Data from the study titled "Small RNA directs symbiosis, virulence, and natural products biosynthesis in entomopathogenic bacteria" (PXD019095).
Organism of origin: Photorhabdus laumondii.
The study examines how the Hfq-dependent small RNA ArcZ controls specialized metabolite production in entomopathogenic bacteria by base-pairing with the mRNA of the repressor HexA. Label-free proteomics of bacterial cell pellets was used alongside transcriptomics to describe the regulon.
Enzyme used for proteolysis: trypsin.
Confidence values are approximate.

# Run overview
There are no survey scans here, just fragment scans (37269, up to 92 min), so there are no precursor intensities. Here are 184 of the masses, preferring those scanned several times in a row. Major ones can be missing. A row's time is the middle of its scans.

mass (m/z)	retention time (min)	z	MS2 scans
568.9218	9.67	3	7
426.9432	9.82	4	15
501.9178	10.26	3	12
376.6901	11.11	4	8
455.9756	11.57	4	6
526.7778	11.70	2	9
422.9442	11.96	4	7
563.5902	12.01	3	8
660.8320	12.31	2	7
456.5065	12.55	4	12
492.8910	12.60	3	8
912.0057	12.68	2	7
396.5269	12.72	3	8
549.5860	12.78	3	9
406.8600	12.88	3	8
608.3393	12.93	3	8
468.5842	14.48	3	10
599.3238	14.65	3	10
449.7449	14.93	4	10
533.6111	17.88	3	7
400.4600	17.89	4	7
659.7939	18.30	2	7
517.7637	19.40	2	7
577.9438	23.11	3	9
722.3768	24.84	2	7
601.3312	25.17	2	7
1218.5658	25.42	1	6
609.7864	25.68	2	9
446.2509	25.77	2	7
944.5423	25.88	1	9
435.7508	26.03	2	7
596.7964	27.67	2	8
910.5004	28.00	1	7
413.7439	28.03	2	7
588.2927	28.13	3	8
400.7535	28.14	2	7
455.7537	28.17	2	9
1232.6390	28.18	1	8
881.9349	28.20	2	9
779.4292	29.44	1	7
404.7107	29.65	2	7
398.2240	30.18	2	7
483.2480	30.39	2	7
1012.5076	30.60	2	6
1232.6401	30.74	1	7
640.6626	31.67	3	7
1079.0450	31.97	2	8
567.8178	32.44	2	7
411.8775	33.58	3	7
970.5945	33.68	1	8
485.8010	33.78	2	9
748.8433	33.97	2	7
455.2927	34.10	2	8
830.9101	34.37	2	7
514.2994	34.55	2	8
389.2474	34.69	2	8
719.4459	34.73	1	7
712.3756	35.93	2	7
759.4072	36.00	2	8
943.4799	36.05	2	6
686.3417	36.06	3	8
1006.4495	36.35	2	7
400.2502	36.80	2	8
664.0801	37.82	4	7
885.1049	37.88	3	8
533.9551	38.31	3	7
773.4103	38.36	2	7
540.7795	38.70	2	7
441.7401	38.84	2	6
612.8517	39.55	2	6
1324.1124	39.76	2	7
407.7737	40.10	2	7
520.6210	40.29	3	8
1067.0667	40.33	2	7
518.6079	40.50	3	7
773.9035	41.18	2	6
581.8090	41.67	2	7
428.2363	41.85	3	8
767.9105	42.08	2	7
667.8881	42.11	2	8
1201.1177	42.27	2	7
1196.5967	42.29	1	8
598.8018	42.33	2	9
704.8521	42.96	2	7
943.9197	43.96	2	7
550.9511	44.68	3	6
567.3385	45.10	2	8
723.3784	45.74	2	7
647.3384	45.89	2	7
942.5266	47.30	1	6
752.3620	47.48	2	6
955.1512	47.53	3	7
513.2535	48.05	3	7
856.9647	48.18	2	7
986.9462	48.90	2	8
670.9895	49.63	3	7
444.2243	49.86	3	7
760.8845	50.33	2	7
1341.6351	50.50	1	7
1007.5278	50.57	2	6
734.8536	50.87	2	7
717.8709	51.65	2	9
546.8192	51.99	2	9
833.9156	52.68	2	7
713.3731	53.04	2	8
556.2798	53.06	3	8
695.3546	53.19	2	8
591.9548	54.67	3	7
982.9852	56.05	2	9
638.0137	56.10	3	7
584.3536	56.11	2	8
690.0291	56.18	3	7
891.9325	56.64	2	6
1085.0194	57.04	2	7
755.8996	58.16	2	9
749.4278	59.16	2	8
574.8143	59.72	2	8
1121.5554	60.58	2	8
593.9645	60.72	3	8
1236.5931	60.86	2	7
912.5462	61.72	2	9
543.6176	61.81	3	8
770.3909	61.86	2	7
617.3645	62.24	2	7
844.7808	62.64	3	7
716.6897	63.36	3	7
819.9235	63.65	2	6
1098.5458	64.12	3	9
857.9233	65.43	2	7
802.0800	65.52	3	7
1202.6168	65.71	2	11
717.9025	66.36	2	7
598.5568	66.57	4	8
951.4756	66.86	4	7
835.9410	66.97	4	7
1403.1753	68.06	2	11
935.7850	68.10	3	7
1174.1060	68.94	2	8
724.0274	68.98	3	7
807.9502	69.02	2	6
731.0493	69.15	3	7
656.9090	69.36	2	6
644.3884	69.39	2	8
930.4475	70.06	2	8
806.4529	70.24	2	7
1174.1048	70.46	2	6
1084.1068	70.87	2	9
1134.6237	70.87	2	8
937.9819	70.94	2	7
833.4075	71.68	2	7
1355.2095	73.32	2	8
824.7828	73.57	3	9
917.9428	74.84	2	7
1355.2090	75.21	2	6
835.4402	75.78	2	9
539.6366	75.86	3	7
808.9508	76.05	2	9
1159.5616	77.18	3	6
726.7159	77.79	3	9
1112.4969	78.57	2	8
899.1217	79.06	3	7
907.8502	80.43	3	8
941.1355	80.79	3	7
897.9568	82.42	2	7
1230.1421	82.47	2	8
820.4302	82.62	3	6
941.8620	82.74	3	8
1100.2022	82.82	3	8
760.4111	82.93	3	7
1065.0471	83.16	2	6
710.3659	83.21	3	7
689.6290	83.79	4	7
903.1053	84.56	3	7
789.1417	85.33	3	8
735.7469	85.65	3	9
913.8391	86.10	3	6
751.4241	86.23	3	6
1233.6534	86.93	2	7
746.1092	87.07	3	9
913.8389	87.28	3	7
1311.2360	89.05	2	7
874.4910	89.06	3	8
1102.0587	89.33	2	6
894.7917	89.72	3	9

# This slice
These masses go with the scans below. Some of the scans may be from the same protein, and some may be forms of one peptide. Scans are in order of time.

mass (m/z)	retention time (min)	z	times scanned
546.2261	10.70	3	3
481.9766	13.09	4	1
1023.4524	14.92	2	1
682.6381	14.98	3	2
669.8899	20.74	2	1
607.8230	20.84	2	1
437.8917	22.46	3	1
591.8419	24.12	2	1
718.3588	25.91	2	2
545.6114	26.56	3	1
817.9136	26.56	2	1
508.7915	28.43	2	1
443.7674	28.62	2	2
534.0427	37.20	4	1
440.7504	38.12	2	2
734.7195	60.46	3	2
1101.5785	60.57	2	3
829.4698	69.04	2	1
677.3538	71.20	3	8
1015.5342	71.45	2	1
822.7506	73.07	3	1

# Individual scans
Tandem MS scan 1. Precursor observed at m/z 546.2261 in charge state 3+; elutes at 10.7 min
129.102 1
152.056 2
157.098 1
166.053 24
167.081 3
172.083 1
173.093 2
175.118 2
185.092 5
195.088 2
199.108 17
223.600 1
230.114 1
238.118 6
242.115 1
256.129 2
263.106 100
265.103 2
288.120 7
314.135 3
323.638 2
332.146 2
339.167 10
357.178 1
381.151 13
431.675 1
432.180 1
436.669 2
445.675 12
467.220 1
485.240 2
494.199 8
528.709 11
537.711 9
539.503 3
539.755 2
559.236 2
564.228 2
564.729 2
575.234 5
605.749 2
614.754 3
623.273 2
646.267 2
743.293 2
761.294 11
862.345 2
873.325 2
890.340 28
Assignments: none made
Ranked matches: not identified

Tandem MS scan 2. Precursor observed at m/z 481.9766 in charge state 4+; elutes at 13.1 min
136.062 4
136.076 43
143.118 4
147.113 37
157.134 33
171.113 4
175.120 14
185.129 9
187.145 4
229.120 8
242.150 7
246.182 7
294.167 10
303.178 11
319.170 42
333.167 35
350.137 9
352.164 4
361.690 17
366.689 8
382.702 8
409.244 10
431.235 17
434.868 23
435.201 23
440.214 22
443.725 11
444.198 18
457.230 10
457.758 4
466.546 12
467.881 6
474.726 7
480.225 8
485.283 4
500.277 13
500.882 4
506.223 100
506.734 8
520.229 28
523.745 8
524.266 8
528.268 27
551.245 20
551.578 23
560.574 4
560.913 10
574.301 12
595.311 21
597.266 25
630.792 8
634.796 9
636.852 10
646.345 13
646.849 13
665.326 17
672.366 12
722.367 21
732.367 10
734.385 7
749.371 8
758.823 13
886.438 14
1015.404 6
Assignments: none made
Ranked matches: no peptide assigned

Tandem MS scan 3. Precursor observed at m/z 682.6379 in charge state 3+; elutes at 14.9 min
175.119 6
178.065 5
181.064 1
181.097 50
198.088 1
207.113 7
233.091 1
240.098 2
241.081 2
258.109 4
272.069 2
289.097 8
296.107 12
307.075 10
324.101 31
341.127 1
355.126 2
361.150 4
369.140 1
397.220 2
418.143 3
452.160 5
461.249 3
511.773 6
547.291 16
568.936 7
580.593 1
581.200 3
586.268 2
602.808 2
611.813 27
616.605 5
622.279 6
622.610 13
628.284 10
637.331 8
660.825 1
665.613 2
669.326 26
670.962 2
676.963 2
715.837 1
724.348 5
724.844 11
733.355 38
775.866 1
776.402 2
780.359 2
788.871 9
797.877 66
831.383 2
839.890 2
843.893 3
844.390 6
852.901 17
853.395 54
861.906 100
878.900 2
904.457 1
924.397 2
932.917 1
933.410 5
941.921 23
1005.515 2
Assignments:
175.119,y1+
637.331,y5+
397.220,y6++
461.249,y7++
511.773,y8++
547.291,y9++
611.813,y10++
669.326,y11++
733.355,y12++
797.877,y13++
861.906,y14++
941.921,y15++
628.284,y15+++
324.101,b2+
452.160,b3+
581.200,b4+
776.402,y6-NH3+
904.457,y7-NH3+
1005.515,y8-NH3+
602.808,y10-H2O++
724.348,y12-H2O++
724.844,y12-NH3++
788.871,y13-H2O++
852.901,y14-H2O++
853.395,y14-NH3++
932.917,y15-H2O++
933.410,y15-NH3++
296.107,a2+
676.963,precursor-NH3+++
240.098,QE-H2O internal
258.109,QE internal
289.097,C(cam)Q internal
418.143,C(cam)QE internal
Ranked matches:
1) YC(cam)QEQDEATQRPYTTR | 0.99

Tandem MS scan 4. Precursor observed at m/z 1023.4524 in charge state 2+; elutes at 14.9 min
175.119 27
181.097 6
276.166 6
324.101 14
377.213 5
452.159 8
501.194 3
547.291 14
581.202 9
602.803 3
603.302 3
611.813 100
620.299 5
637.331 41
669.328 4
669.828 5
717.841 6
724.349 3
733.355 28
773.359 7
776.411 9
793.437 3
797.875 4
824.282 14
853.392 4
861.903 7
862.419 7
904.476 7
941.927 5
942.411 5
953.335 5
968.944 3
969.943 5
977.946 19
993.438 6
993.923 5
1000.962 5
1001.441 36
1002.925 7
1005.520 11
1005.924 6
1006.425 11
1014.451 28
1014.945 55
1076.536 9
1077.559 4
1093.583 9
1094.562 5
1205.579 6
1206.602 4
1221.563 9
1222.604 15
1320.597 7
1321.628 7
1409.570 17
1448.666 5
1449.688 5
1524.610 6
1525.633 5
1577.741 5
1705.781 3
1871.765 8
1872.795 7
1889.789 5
The same neutral mass as scan 3, at another charge and at about the same time. The peaks in common include scan 3's y5+, y9++, y10++, y11++, y12++, y13++, y14++ and y15++.
Assignments:
175.119,y1+
276.166,y2+
377.213,y3+
637.331,y5+
793.437,y6+
1093.583,y9+
547.291,y9++
1222.604,y10+
611.813,y10++
669.328,y11++
733.355,y12++
797.875,y13++
861.903,y14++
941.927,y15++
324.101,b2+
452.159,b3+
581.202,b4+
824.282,b6+
953.335,b7+
1409.570,b11+
1871.765,b15+
620.299,y5-NH3+
776.411,y6-NH3+
1005.520,y8-NH3+
1076.536,y9-NH3+
1205.579,y10-NH3+
602.803,y10-H2O++
603.302,y10-NH3++
1448.666,y12-NH3+
724.349,y12-H2O++
1705.781,y14-NH3+
853.392,y14-NH3++
1014.451,precursor-H2O++
1014.945,precursor-NH3++
501.194,QEQD internal
669.828,y11++ iso1
1206.602,y10-NH3+ iso1
1449.688,y12-NH3+ iso1
1872.795,b15+ iso1
Ranked matches:
1) YC(cam)QEQDEATQRPYTTR | 0.99

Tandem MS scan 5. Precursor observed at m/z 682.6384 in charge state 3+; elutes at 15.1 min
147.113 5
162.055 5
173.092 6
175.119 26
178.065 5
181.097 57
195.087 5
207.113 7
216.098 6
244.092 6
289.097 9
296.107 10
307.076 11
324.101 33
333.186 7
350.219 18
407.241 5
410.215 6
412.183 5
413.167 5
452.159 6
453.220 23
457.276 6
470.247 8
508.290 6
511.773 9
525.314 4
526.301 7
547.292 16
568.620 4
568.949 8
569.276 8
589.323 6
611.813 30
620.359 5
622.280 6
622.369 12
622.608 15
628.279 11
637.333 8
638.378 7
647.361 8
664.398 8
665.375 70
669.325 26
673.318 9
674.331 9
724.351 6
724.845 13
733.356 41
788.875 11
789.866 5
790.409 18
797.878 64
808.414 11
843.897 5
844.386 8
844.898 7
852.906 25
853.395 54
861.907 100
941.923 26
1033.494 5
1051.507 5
The same precursor as scan 3 and at about the same time. Shared peaks include scan 3's y9++, y10++, y11++, y12++, y13++, y14++, y15++ and y15+++.
Assignments:
175.119,y1+
637.333,y5+
511.773,y8++
547.292,y9++
611.813,y10++
669.325,y11++
733.356,y12++
797.878,y13++
861.907,y14++
941.923,y15++
628.279,y15+++
324.101,b2+
452.159,b3+
724.351,y12-H2O++
724.845,y12-NH3++
788.875,y13-H2O++
852.906,y14-H2O++
853.395,y14-NH3++
296.107,a2+
173.092,AT internal
216.098,QD-CO internal
244.092,QD internal
289.097,C(cam)Q internal
Ranked matches:
1) YC(cam)QEQDEATQRPYTTR | 0.99

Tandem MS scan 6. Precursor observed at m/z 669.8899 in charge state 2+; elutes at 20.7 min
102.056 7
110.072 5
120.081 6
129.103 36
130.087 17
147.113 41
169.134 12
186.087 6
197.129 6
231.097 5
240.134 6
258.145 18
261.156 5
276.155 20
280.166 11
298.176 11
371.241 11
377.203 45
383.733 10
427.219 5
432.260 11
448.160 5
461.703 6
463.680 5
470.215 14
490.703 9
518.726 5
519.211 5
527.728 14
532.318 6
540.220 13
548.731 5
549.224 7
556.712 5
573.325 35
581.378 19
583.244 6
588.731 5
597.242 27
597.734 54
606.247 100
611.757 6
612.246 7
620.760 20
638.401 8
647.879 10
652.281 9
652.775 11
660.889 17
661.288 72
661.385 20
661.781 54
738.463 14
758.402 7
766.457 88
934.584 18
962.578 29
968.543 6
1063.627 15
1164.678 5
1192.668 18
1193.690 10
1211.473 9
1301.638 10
Assignments:
147.113,y1+
276.155,y2+
377.203,y3+
573.325,y5+
758.402,y7+
968.543,y9+
371.241,b3+
581.378,b5+
638.401,b6+
766.457,b7+
383.733,b7++
432.260,b8++
962.578,b9+
1063.627,b10+
532.318,b10++
1192.668,b11+
129.103,y1-H2O+
130.087,y1-NH3+
258.145,y2-H2O+
738.463,a7+
934.584,a9+
1164.678,a11+
660.889,precursor-H2O++
169.134,PV-CO internal
186.087,GQ internal
197.129,PV internal
231.097,TE internal
280.166,PVT-H2O internal
298.176,PVT internal
427.219,PVTE internal
102.056,E immonium
661.385,precursor-H2O++ iso1
1193.690,b11+ iso1
Ranked matches:
1) RITPIGQPVTEK | 0.99

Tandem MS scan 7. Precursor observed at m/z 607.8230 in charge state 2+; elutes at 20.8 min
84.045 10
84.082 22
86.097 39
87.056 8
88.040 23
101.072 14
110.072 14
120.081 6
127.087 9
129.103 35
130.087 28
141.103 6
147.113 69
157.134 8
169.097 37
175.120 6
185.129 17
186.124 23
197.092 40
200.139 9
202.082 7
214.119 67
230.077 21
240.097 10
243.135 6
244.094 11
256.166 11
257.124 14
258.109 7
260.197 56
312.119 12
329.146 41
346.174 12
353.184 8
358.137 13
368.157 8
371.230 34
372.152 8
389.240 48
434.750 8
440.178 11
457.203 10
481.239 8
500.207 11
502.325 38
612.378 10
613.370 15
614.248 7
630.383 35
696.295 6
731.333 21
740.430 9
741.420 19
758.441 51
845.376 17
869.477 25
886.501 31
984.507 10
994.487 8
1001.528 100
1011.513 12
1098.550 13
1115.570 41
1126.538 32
Assignments:
147.113,y1+
260.197,y2+
389.240,y3+
502.325,y4+
630.383,y5+
758.441,y6+
886.501,y7+
1001.528,y8+
1115.570,y9+
214.119,b2+
329.146,b3+
457.203,b4+
129.103,y1-H2O+
130.087,y1-NH3+
371.230,y3-H2O+
612.378,y5-H2O+
740.430,y6-H2O+
741.420,y6-NH3+
869.477,y7-NH3+
434.750,y7-H2O++
984.507,y8-NH3+
1098.550,y9-NH3+
197.092,b2-NH3+
312.119,b3-NH3+
440.178,b4-NH3+
696.295,b6-NH3+
186.124,a2+
202.082,ND-CO internal
230.077,ND internal
243.135,IE internal
244.094,DQ internal
257.124,QQ internal
358.137,NDQ internal
372.152,DQQ internal
500.207,DQQQ internal
84.045,E-H2O immonium
84.082,K-NH3 immonium
86.097,L/I immonium
87.056,N immonium
88.040,D immonium
101.072,Q immonium
Ranked matches:
1) VNDQQQIELK | 0.99

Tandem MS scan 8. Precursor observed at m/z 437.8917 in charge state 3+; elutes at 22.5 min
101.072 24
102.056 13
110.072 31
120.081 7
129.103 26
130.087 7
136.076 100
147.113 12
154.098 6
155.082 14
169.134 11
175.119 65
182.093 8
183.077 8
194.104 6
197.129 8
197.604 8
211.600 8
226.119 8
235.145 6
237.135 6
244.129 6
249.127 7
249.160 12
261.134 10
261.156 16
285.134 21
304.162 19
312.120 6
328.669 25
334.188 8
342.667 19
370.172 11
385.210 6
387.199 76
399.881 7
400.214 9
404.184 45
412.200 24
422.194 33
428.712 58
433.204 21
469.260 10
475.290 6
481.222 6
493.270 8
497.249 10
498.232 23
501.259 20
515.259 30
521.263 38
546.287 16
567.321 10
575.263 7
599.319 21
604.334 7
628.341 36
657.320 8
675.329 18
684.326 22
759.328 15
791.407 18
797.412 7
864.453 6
Assignments:
175.119,y1+
387.199,y3+
194.104,y3++
515.259,y4+
628.341,y5+
791.407,y6+
285.134,b2+
422.194,b3+
211.600,b3++
521.263,b4+
261.134,b4++
684.326,b5+
342.667,b5++
797.412,b6+
370.172,y3-NH3+
497.249,y4-H2O+
498.232,y4-NH3+
249.127,y4-H2O++
404.184,b3-H2O+
493.270,a4+
226.119,QP internal
237.135,HV internal
101.072,Q immonium
110.072,H immonium
120.081,F immonium
136.076,Y immonium
Ranked matches:
1) HFHVYIQPDR | 0.99

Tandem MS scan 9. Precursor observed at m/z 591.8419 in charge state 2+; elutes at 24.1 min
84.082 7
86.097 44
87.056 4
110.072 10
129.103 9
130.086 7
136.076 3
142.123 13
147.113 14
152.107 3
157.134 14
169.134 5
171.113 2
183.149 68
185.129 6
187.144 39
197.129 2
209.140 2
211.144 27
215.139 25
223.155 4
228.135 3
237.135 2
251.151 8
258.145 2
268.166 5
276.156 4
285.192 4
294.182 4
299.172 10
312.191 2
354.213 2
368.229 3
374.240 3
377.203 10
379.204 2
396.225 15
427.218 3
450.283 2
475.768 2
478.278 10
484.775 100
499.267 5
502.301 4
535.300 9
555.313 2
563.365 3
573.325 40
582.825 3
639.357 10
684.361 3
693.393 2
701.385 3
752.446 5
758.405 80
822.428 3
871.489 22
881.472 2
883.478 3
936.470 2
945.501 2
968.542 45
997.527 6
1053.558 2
Relative to scan 6, the neutral mass is about 156.10 Da lighter. Recurring here: scan 6's y1+, y2+, y3+, y5+, y7+ and y9+. Moved by the same mass: scan 6's b3+ to 215.139 (b2+ here).
Assignments:
147.113,y1+
276.156,y2+
377.203,y3+
573.325,y5+
701.385,y6+
758.405,y7+
871.489,y8+
968.542,y9+
484.775,y9++
535.300,y10++
215.139,b2+
312.191,b3+
129.103,y1-H2O+
130.086,y1-NH3+
258.145,y2-H2O+
555.313,y5-H2O+
684.361,y6-NH3+
475.768,y9-H2O++
197.129,b2-H2O+
294.182,b3-H2O+
187.144,a2+
171.113,IG internal
183.149,PI-CO internal
211.144,PI internal
268.166,PIG internal
396.225,PIGQ internal
427.218,PVTE internal
84.082,K-NH3 immonium
86.097,L/I immonium
Ranked matches:
1) ITPIGQPVTEK | 0.99
Likely interfering peptide: ALNMLHQAGVK (2+, m/z 591.33): b2+ 185.129, b3+ 299.172, y4+ 374.240, y5+ 502.301, y6+ 639.357, y7+ 752.446, y8+ 883.478, b9+ 936.470, y9+ 997.527

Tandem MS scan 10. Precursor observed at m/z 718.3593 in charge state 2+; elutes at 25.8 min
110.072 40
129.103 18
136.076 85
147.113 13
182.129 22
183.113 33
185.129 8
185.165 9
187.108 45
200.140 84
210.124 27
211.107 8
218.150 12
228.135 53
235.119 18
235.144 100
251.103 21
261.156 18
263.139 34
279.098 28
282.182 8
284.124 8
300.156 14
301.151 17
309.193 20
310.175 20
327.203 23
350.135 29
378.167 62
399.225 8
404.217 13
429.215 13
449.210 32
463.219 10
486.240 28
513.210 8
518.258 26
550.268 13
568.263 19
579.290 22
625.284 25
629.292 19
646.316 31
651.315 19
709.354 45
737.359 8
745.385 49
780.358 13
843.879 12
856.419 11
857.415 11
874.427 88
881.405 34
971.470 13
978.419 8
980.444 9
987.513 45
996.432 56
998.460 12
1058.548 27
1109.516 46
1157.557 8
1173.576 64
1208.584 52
Assignments:
147.113,y1+
261.156,y2+
550.268,y5+
651.315,y6+
780.358,y7+
881.405,y8+
996.432,y9+
1109.516,y10+
1208.584,y11+
228.135,b2+
327.203,b3+
129.103,y1-H2O+
978.419,y9-H2O+
210.124,b2-H2O+
211.107,b2-NH3+
309.193,b3-H2O+
310.175,b3-NH3+
1157.557,b11-H2O+
200.140,a2+
709.354,precursor-H2O++
Ranked matches:
1) QVVLDTETTGMNK | 0.99
Likely interfering peptide: VYDALEVQNGEAK (2+, m/z 718.36): y2+ 218.150, b2+ 263.139, b3+ 378.167, y4+ 404.217, b4+ 449.210, y5+ 518.258, y6+ 646.316, y7+ 745.385, y8+ 874.427, y9+ 987.513, y10+ 1058.548, y11+ 1173.576

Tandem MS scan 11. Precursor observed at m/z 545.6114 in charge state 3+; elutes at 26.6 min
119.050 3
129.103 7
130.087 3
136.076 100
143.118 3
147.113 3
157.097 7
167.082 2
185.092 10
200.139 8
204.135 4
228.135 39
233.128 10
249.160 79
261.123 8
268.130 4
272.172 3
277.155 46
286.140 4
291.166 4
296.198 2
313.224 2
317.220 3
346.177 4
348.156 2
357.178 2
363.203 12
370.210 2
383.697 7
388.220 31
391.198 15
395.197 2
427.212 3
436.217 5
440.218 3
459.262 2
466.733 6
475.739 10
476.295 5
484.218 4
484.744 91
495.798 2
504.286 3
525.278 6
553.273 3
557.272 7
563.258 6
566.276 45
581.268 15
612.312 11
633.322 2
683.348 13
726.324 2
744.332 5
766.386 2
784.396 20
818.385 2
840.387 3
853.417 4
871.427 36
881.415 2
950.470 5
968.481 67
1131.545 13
Assignments:
147.113,y1+
204.135,y2+
291.166,y3+
388.220,y4+
525.278,y5+
612.312,y6+
683.348,y7+
784.396,y8+
871.427,y9+
436.217,y9++
968.481,y10+
484.744,y10++
1131.545,y11+
566.276,y11++
228.135,b3+
391.198,b4+
504.286,b5+
129.103,y1-H2O+
130.087,y1-NH3+
370.210,y4-H2O+
766.386,y8-H2O+
383.697,y8-H2O++
853.417,y9-H2O+
427.212,y9-H2O++
950.470,y10-H2O+
475.739,y10-H2O++
557.272,y11-H2O++
200.139,a3+
363.203,a4+
476.295,a5+
157.097,PS-CO internal
167.082,PS-H2O internal
185.092,PS internal
233.128,YP-CO internal
249.160,IY-CO internal
261.123,YP internal
268.130,PST-H2O internal
277.155,IY internal
286.140,PST internal
348.156,YPS internal
357.178,PSTA internal
440.218,YIY internal
581.268,PSTASH internal
136.076,Y immonium
Ranked matches:
1) GGIYIYPSTASHPSGK | 0.99

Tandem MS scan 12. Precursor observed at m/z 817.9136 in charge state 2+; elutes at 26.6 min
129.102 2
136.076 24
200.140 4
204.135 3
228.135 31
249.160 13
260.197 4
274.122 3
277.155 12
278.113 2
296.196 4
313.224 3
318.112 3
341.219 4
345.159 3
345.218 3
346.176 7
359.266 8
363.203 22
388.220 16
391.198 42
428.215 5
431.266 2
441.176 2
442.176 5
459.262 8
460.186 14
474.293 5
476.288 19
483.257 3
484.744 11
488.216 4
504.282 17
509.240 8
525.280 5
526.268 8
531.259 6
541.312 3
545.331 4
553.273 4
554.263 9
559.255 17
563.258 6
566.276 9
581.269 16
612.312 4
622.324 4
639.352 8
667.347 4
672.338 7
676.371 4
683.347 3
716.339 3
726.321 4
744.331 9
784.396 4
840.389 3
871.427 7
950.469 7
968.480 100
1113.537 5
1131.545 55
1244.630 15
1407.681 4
The same neutral mass as scan 11, at another charge and at about the same time. The peaks in common include scan 11's y6+, y7+, y8+, y9+, y10+, y10++, y11+ and y11++.
Assignments:
204.135,y2+
388.220,y4+
525.280,y5+
612.312,y6+
683.347,y7+
784.396,y8+
871.427,y9+
968.480,y10+
484.744,y10++
1131.545,y11+
566.276,y11++
1244.630,y12+
1407.681,y13+
228.135,b3+
391.198,b4+
504.282,b5+
667.347,b6+
129.102,y1-H2O+
950.469,y10-H2O+
1113.537,y11-H2O+
200.140,a3+
363.203,a4+
476.288,a5+
639.352,a6+
249.160,IY-CO internal
277.155,IY internal
581.269,PSTASH internal
136.076,Y immonium
Ranked matches:
1) GGIYIYPSTASHPSGK | 0.99

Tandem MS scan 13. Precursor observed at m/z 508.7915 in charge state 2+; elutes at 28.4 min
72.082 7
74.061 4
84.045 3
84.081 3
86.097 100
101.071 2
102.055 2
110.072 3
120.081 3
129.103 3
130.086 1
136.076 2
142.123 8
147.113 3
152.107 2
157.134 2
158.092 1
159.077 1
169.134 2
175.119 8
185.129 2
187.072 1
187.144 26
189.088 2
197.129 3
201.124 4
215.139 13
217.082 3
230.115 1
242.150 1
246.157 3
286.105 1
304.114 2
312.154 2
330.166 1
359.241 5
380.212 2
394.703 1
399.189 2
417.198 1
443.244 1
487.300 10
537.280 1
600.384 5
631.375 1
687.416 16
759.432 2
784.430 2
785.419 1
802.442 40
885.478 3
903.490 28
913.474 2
Assignments:
175.119,y1+
246.157,y2+
359.241,y3+
487.300,y4+
600.384,y5+
687.416,y6+
802.442,y7+
903.490,y8+
215.139,b2+
330.166,b3+
417.198,b4+
158.092,y1-NH3+
784.430,y7-H2O+
785.419,y7-NH3+
885.478,y8-H2O+
443.244,y8-H2O++
197.129,b2-H2O+
312.154,b3-H2O+
399.189,b4-H2O+
187.144,a2+
157.134,LA-CO internal
185.129,LA internal
189.088,TD-CO internal
201.124,SL internal
217.082,TD internal
242.150,LQ internal
286.105,TDS-H2O internal
304.114,TDS internal
74.061,T immonium
84.045,Q-NH3 immonium
86.097,L/I immonium
101.071,Q immonium
Ranked matches:
1) ITDSLQLAR | 0.99

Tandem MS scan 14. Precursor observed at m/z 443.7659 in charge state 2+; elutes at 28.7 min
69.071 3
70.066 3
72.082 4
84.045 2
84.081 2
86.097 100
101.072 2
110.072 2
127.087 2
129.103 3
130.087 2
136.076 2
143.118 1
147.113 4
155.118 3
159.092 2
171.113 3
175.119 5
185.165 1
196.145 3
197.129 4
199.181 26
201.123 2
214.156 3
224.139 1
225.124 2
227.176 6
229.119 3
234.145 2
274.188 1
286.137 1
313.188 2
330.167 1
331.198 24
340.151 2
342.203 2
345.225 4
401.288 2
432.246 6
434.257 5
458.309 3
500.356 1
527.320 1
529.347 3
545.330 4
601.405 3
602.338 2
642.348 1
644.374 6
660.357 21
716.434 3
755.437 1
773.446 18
Assignments:
147.113,y1+
234.145,y2+
331.198,y3+
432.246,y4+
545.330,y5+
660.357,y6+
773.446,y7+
227.176,b2+
342.203,b3+
129.103,y1-H2O+
130.087,y1-NH3+
313.188,y3-H2O+
527.320,y5-H2O+
642.348,y6-H2O+
755.437,y7-H2O+
199.181,a2+
201.123,LD-CO internal
229.119,LD internal
286.137,TPS internal
330.167,DIT internal
70.066,P immonium
84.081,K-NH3 immonium
86.097,L/I immonium
Ranked matches:
1) ILDITPSK | 0.99

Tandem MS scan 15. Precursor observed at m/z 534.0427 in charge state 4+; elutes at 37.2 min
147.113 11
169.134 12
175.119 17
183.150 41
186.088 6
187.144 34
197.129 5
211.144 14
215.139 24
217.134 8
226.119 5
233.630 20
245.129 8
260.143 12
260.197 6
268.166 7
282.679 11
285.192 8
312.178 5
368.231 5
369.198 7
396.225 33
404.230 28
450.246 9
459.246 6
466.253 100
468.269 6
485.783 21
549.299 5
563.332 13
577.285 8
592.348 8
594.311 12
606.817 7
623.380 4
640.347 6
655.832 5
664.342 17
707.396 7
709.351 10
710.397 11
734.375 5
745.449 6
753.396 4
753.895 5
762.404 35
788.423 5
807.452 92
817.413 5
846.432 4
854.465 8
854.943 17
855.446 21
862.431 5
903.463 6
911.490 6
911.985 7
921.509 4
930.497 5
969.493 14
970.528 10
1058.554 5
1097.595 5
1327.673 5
Against scan 9, this peptide measures about 950.47 Da heavier. Shared peaks include that scan's b2+. Shifted by that mass: that scan's y1+ to 1097.595 (y9+ here), y3+ to 1327.673 (y11+ here).
Assignments:
175.119,y1+
312.178,y2+
369.198,y3+
466.253,y4+
233.630,y4++
594.311,y5+
854.465,y7+
969.493,y8+
1097.595,y9+
549.299,y9++
1327.673,y11+
664.342,y11++
762.404,y13++
854.943,y15++
215.139,b2+
640.347,b12++
911.490,b17++
577.285,y5-NH3+
655.832,y11-NH3++
753.396,y13-H2O++
753.895,y13-NH3++
846.432,y15-NH3++
197.129,b2-H2O+
592.348,b6-H2O+
187.144,a2+
183.150,PI-CO internal
186.088,GQ internal
211.144,PI internal
226.119,QP internal
268.166,PIG internal
396.225,PIGQ internal
855.446,y15++ iso1
911.985,b17++ iso1
Ranked matches:
1) ITPIGQPVTEKDFLQPGHR | 0.99
Likely interfering peptide: MKPFIFGAR (2+, m/z 533.80): b2+ 260.143, y4+ 450.246, y5+ 563.332, y6+ 710.397, y7+ 807.452

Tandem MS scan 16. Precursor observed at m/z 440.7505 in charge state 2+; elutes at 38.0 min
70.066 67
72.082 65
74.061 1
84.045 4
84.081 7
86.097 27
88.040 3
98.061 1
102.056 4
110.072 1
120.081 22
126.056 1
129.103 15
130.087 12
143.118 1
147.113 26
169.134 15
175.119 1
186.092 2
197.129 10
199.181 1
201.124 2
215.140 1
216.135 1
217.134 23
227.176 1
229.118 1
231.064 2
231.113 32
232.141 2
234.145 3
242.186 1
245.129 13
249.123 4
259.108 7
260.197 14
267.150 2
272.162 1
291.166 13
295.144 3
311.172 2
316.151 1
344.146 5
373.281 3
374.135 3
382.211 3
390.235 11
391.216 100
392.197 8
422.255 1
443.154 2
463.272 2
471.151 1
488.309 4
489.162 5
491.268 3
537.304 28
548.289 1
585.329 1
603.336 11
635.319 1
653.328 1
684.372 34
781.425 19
Assignments:
147.113,y1+
234.145,y2+
291.166,y3+
390.235,y4+
537.304,y5+
684.372,y6+
781.425,y7+
391.216,y7++
197.129,b2+
491.268,b4+
129.103,y1-H2O+
130.087,y1-NH3+
216.135,y2-H2O+
382.211,y7-H2O++
169.134,a2+
463.272,a4+
217.134,PF-CO internal
245.129,PF internal
267.150,FF-CO internal
295.144,FF internal
392.197,PFF internal
548.289,PFFVG internal
635.319,PFFVGS internal
70.066,P immonium
72.082,V immonium
84.081,K-NH3 immonium
120.081,F immonium
Ranked matches:
1) VPFFVGSK | 0.99

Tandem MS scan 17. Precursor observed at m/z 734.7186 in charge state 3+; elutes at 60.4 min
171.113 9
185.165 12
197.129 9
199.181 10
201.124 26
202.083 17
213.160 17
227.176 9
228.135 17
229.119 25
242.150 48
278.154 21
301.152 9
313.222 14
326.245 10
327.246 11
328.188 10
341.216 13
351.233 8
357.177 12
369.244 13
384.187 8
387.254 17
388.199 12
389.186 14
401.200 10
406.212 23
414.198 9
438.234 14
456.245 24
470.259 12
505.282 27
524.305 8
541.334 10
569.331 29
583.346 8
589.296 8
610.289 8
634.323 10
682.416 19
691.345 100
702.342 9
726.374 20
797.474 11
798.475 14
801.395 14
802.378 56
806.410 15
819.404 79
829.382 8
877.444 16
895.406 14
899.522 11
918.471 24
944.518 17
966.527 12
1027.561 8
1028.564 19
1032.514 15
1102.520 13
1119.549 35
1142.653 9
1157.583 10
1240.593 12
Assignments:
278.154,y2+
406.212,y3+
505.282,y4+
634.323,y5+
691.345,y6+
819.404,y7+
918.471,y8+
1032.514,y9+
1119.549,y10+
242.150,b3+
341.216,b4+
456.245,b5+
569.331,b6+
682.416,b7+
388.199,y3-H2O+
389.186,y3-NH3+
801.395,y7-H2O+
802.378,y7-NH3+
401.200,y7-H2O++
1102.520,y10-NH3+
438.234,b5-H2O+
966.527,b11-H2O+
313.222,a4+
541.334,a6+
171.113,GL internal
185.165,LV-CO internal
199.181,IL-CO internal
201.124,DI-CO internal
202.083,SN internal
213.160,LV internal
227.176,IL internal
228.135,VQ internal
229.119,DI internal
301.152,VSN internal
328.188,LVD internal
357.177,EVQ internal
414.198,VQGE internal
Ranked matches:
1) AGLVDILGTSGVSNVQGEVQMK | 0.99

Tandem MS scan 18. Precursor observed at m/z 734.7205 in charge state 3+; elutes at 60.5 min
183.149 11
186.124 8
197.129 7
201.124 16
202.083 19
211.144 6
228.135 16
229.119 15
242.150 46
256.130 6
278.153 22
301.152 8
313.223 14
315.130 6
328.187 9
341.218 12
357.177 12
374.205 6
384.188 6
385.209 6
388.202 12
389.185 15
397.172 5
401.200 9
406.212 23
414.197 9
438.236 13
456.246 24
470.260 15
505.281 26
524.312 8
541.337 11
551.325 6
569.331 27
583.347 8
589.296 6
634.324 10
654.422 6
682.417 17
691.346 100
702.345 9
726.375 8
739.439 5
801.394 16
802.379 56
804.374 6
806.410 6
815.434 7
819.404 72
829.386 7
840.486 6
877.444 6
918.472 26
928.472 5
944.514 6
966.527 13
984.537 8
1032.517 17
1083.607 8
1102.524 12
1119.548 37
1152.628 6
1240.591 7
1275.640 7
The same precursor as scan 17 and at about the same time. The peaks in common include that scan's y3+, y4+, y5+, y6+, y7+, y8+, y9+ and y10+.
Assignments:
278.153,y2+
406.212,y3+
505.281,y4+
634.324,y5+
691.346,y6+
819.404,y7+
918.472,y8+
1032.517,y9+
1119.548,y10+
1275.640,y12+
242.150,b3+
341.218,b4+
456.246,b5+
569.331,b6+
682.417,b7+
739.439,b8+
840.486,b9+
984.537,b11+
1083.607,b12+
388.202,y3-H2O+
389.185,y3-NH3+
801.394,y7-H2O+
802.379,y7-NH3+
401.200,y7-H2O++
1102.524,y10-NH3+
438.236,b5-H2O+
551.325,b6-H2O+
966.527,b11-H2O+
1152.628,b13-H2O+
313.223,a4+
541.337,a6+
654.422,a7+
201.124,DI-CO internal
202.083,SN internal
228.135,VQ internal
229.119,DI internal
301.152,VSN internal
315.130,QGE internal
328.187,LVD internal
357.177,EVQ internal
385.209,GLVD internal
414.197,VQGE internal
Ranked matches:
1) AGLVDILGTSGVSNVQGEVQMK | 0.99

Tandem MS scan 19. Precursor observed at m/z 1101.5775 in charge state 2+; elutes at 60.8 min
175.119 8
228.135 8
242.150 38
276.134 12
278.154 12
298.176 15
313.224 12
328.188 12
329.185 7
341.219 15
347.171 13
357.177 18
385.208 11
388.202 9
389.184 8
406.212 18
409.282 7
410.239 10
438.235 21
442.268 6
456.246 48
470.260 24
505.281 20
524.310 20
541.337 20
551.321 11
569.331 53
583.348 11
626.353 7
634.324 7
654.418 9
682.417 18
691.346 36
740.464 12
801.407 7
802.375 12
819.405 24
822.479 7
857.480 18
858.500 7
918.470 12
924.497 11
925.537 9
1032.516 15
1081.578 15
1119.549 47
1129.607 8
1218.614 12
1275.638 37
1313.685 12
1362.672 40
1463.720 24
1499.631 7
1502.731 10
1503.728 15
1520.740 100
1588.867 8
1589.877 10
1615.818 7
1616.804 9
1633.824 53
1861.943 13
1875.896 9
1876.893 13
The same neutral mass as scan 18, at another charge and at about the same time. The peaks in common include scan 18's y4+, y5+, y6+, y7+, y8+, y9+, y10+ and y12+.
Assignments:
278.154,y2+
406.212,y3+
505.281,y4+
634.324,y5+
691.346,y6+
819.405,y7+
918.470,y8+
1032.516,y9+
1119.549,y10+
1218.614,y11+
1275.638,y12+
1362.672,y13+
1463.720,y14+
1520.740,y15+
1633.824,y16+
1861.943,y18+
242.150,b3+
341.219,b4+
456.246,b5+
569.331,b6+
682.417,b7+
388.202,y3-H2O+
389.184,y3-NH3+
802.375,y7-NH3+
1502.731,y15-H2O+
1615.818,y16-H2O+
1616.804,y16-NH3+
438.235,b5-H2O+
551.321,b6-H2O+
822.479,b9-H2O+
313.224,a4+
541.337,a6+
654.418,a7+
228.135,VQ internal
328.188,LVD internal
357.177,EVQ internal
385.208,GLVD internal
1503.728,y15-H2O+ iso1
Ranked matches:
1) AGLVDILGTSGVSNVQGEVQMK | 0.99

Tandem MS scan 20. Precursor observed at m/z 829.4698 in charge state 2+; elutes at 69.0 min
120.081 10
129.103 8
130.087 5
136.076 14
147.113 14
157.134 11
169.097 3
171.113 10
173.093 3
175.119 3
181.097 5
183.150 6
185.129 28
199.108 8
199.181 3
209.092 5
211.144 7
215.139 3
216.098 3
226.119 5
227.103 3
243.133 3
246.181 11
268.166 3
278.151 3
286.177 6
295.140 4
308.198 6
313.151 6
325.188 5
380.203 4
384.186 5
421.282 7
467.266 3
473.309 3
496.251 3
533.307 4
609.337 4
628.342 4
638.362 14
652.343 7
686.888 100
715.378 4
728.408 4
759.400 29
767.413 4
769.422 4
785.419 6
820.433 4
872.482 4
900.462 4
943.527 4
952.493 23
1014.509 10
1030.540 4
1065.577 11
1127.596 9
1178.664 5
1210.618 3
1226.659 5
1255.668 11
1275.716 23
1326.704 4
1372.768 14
Assignments:
147.113,y1+
246.181,y2+
473.309,y4+
767.413,y6+
952.493,y8+
1065.577,y9+
1178.664,y10+
1275.716,y11+
638.362,y11++
1372.768,y12+
686.888,y12++
185.129,b2+
286.177,b3+
129.103,y1-H2O+
130.087,y1-NH3+
728.408,y13-H2O++
268.166,b3-H2O+
157.134,a2+
171.113,LG internal
173.093,AT internal
181.097,TP-H2O internal
183.150,PL-CO internal
199.108,TP internal
211.144,PL internal
308.198,PPL internal
421.282,PPLL internal
136.076,Y immonium
Ranked matches:
1) IATPPLLGQYMNIVK | 0.99

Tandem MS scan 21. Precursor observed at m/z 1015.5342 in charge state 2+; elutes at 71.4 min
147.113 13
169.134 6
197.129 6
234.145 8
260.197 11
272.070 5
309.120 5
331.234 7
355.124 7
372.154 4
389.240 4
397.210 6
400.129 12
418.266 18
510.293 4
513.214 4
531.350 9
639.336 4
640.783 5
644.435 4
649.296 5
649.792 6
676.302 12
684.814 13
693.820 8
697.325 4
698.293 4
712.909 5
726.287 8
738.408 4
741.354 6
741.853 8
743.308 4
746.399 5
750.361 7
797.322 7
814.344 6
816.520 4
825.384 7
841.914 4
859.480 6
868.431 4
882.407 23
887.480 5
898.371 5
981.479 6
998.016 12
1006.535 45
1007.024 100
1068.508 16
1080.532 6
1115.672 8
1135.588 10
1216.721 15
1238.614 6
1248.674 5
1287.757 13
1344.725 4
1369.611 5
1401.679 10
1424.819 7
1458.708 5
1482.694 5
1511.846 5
Assignments:
147.113,y1+
260.197,y2+
331.234,y3+
418.266,y4+
531.350,y5+
644.435,y6+
816.520,y8+
1115.672,y11+
1216.721,y12+
1287.757,y13+
1424.819,y14+
712.909,y14++
1511.846,y15+
887.480,y17++
372.154,b3+
743.308,b6+
814.344,b7+
693.820,b13++
750.361,b14++
355.124,b3-NH3+
726.287,b6-NH3+
797.322,b7-NH3+
898.371,b8-NH3+
649.296,b12-H2O++
649.792,b12-NH3++
1369.611,b13-NH3+
684.814,b13-H2O++
1482.694,b14-NH3+
741.354,b14-H2O++
741.853,b14-NH3++
841.914,b16-NH3++
1006.535,precursor-H2O++
1007.024,precursor-NH3++
Ranked matches:
1) QQDFSHATGELTALLSAIK | 0.99

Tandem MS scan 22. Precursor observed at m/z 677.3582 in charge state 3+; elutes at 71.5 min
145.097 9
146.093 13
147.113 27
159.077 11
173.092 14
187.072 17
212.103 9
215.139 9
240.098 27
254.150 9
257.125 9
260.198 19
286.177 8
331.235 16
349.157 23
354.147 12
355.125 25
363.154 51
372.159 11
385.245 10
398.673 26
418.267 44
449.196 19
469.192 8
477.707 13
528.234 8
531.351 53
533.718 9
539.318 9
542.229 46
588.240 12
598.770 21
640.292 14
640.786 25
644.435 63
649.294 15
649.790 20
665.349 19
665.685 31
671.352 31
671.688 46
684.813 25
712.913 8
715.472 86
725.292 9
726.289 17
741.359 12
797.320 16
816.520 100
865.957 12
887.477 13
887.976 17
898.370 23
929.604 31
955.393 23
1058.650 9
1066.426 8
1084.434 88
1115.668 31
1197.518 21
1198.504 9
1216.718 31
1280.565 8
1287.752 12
Same neutral mass as scan 21, in a different charge state and at about the same time. Recurring here: that scan's y5+, y6+, y8+, y11+, y12+, y13+, y14++ and y17++.
Assignments:
147.113,y1+
260.198,y2+
331.235,y3+
418.267,y4+
531.351,y5+
644.435,y6+
715.472,y7+
816.520,y8+
929.604,y9+
1058.650,y10+
1115.668,y11+
1216.718,y12+
1287.752,y13+
712.913,y14++
887.477,y17++
257.125,b2+
240.098,b2-NH3+
355.125,b3-NH3+
588.240,b5-H2O+
726.289,b6-NH3+
363.154,b6-H2O++
797.320,b7-NH3+
398.673,b7-H2O++
898.370,b8-NH3+
449.196,b8-H2O++
955.393,b9-NH3+
477.707,b9-H2O++
1084.434,b10-NH3+
542.229,b10-H2O++
1197.518,b11-NH3+
598.770,b11-H2O++
649.294,b12-H2O++
649.790,b12-NH3++
684.813,b13-H2O++
741.359,b14-H2O++
671.352,precursor-H2O+++
671.688,precursor-NH3+++
145.097,AT-CO internal
159.077,TG internal
173.092,AT internal
187.072,GE internal
215.139,LT internal
286.177,LTA internal
385.245,ALLS internal
887.976,y17++ iso1
1198.504,b11-NH3+ iso1
Ranked matches:
1) QQDFSHATGELTALLSAIK | 0.99

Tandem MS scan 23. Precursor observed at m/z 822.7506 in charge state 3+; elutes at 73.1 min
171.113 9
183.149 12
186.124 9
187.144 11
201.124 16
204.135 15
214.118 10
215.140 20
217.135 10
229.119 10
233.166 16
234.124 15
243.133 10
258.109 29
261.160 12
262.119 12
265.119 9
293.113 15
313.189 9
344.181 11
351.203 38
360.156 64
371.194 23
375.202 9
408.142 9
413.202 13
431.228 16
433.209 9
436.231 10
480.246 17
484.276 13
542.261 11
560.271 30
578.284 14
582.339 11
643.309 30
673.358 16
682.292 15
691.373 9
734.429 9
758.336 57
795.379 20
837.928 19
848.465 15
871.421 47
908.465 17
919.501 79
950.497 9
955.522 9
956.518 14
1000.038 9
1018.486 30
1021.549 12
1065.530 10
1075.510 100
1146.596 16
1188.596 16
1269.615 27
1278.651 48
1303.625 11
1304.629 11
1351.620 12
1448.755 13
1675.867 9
Assignments:
204.135,y2+
351.203,y3+
480.246,y4+
643.309,y5+
758.336,y6+
871.421,y7+
1018.486,y8+
1075.510,y9+
1188.596,y10+
1303.625,y11+
258.109,b3+
371.194,b4+
484.276,b5+
848.465,b8+
919.501,b9+
1278.651,b12+
1448.755,b14+
186.124,y2-H2O+
1146.596,b11-NH3+
171.113,IG internal
201.124,DI-CO internal
215.140,EL-CO internal
229.119,DI internal
233.166,FI-CO internal
243.133,EL internal
261.160,FI internal
265.119,YE-CO internal
293.113,YE internal
360.156,PFD internal
408.142,DYE internal
433.209,FDIG internal
436.231,IHNA internal
1304.629,y11+ iso1
Ranked matches:
1) GAELIIHNAPFDIGFIDYEFGK | 0.99

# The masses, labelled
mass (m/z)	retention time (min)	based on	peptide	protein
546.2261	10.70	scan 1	unlabelled	-
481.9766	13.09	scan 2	unlabelled	-
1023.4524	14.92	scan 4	YC(cam)QEQDEATQRPYTTR	fbp
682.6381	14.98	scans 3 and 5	YC(cam)QEQDEATQRPYTTR	fbp
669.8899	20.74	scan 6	RITPIGQPVTEK	fbp
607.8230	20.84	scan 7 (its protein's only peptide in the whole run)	VNDQQQIELK	pnuC (rests on one peptide)
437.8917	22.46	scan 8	HFHVYIQPDR	dnaQ
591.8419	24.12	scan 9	ITPIGQPVTEK	fbp
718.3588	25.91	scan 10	QVVLDTETTGMNK	dnaQ
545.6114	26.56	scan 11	GGIYIYPSTASHPSGK	fbp
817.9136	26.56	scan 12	GGIYIYPSTASHPSGK	fbp
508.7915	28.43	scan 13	ITDSLQLAR	dnaQ
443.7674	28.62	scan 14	ILDITPSK	fbp
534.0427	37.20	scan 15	ITPIGQPVTEKDFLQPGHR	fbp
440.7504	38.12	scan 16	VPFFVGSK	fbp
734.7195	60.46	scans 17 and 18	AGLVDILGTSGVSNVQGEVQMK	fbp
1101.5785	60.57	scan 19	AGLVDILGTSGVSNVQGEVQMK	fbp
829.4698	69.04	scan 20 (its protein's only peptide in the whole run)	IATPPLLGQYMNIVK	ABC transporter permease subunit (A0A6L9JSK4) (rests on one peptide)
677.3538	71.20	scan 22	QQDFSHATGELTALLSAIK	fbp
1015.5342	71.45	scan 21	QQDFSHATGELTALLSAIK	fbp
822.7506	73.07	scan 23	GAELIIHNAPFDIGFIDYEFGK	dnaQ

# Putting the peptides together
- Scans 3, 4, 5, 6, 9, 11, 12, 14, 15, 16, 17, 18, 19, 21 and 22: 9 peptides of Fructose-1,6-bisphosphatase class 1 (fbp, Q7MYW6). These scans cover residues 12-30, 43-64, 135-154, 225-240, 256-271, 299-306 and 311-318 of its 334 residues.
- Scans 8, 10, 13 and 23: 4 peptides of DNA polymerase III subunit epsilon (dnaQ, A0A6L9JGF7). These scans cover residues 8-20, 47-56, 92-113 and 127-135 of its 248 residues.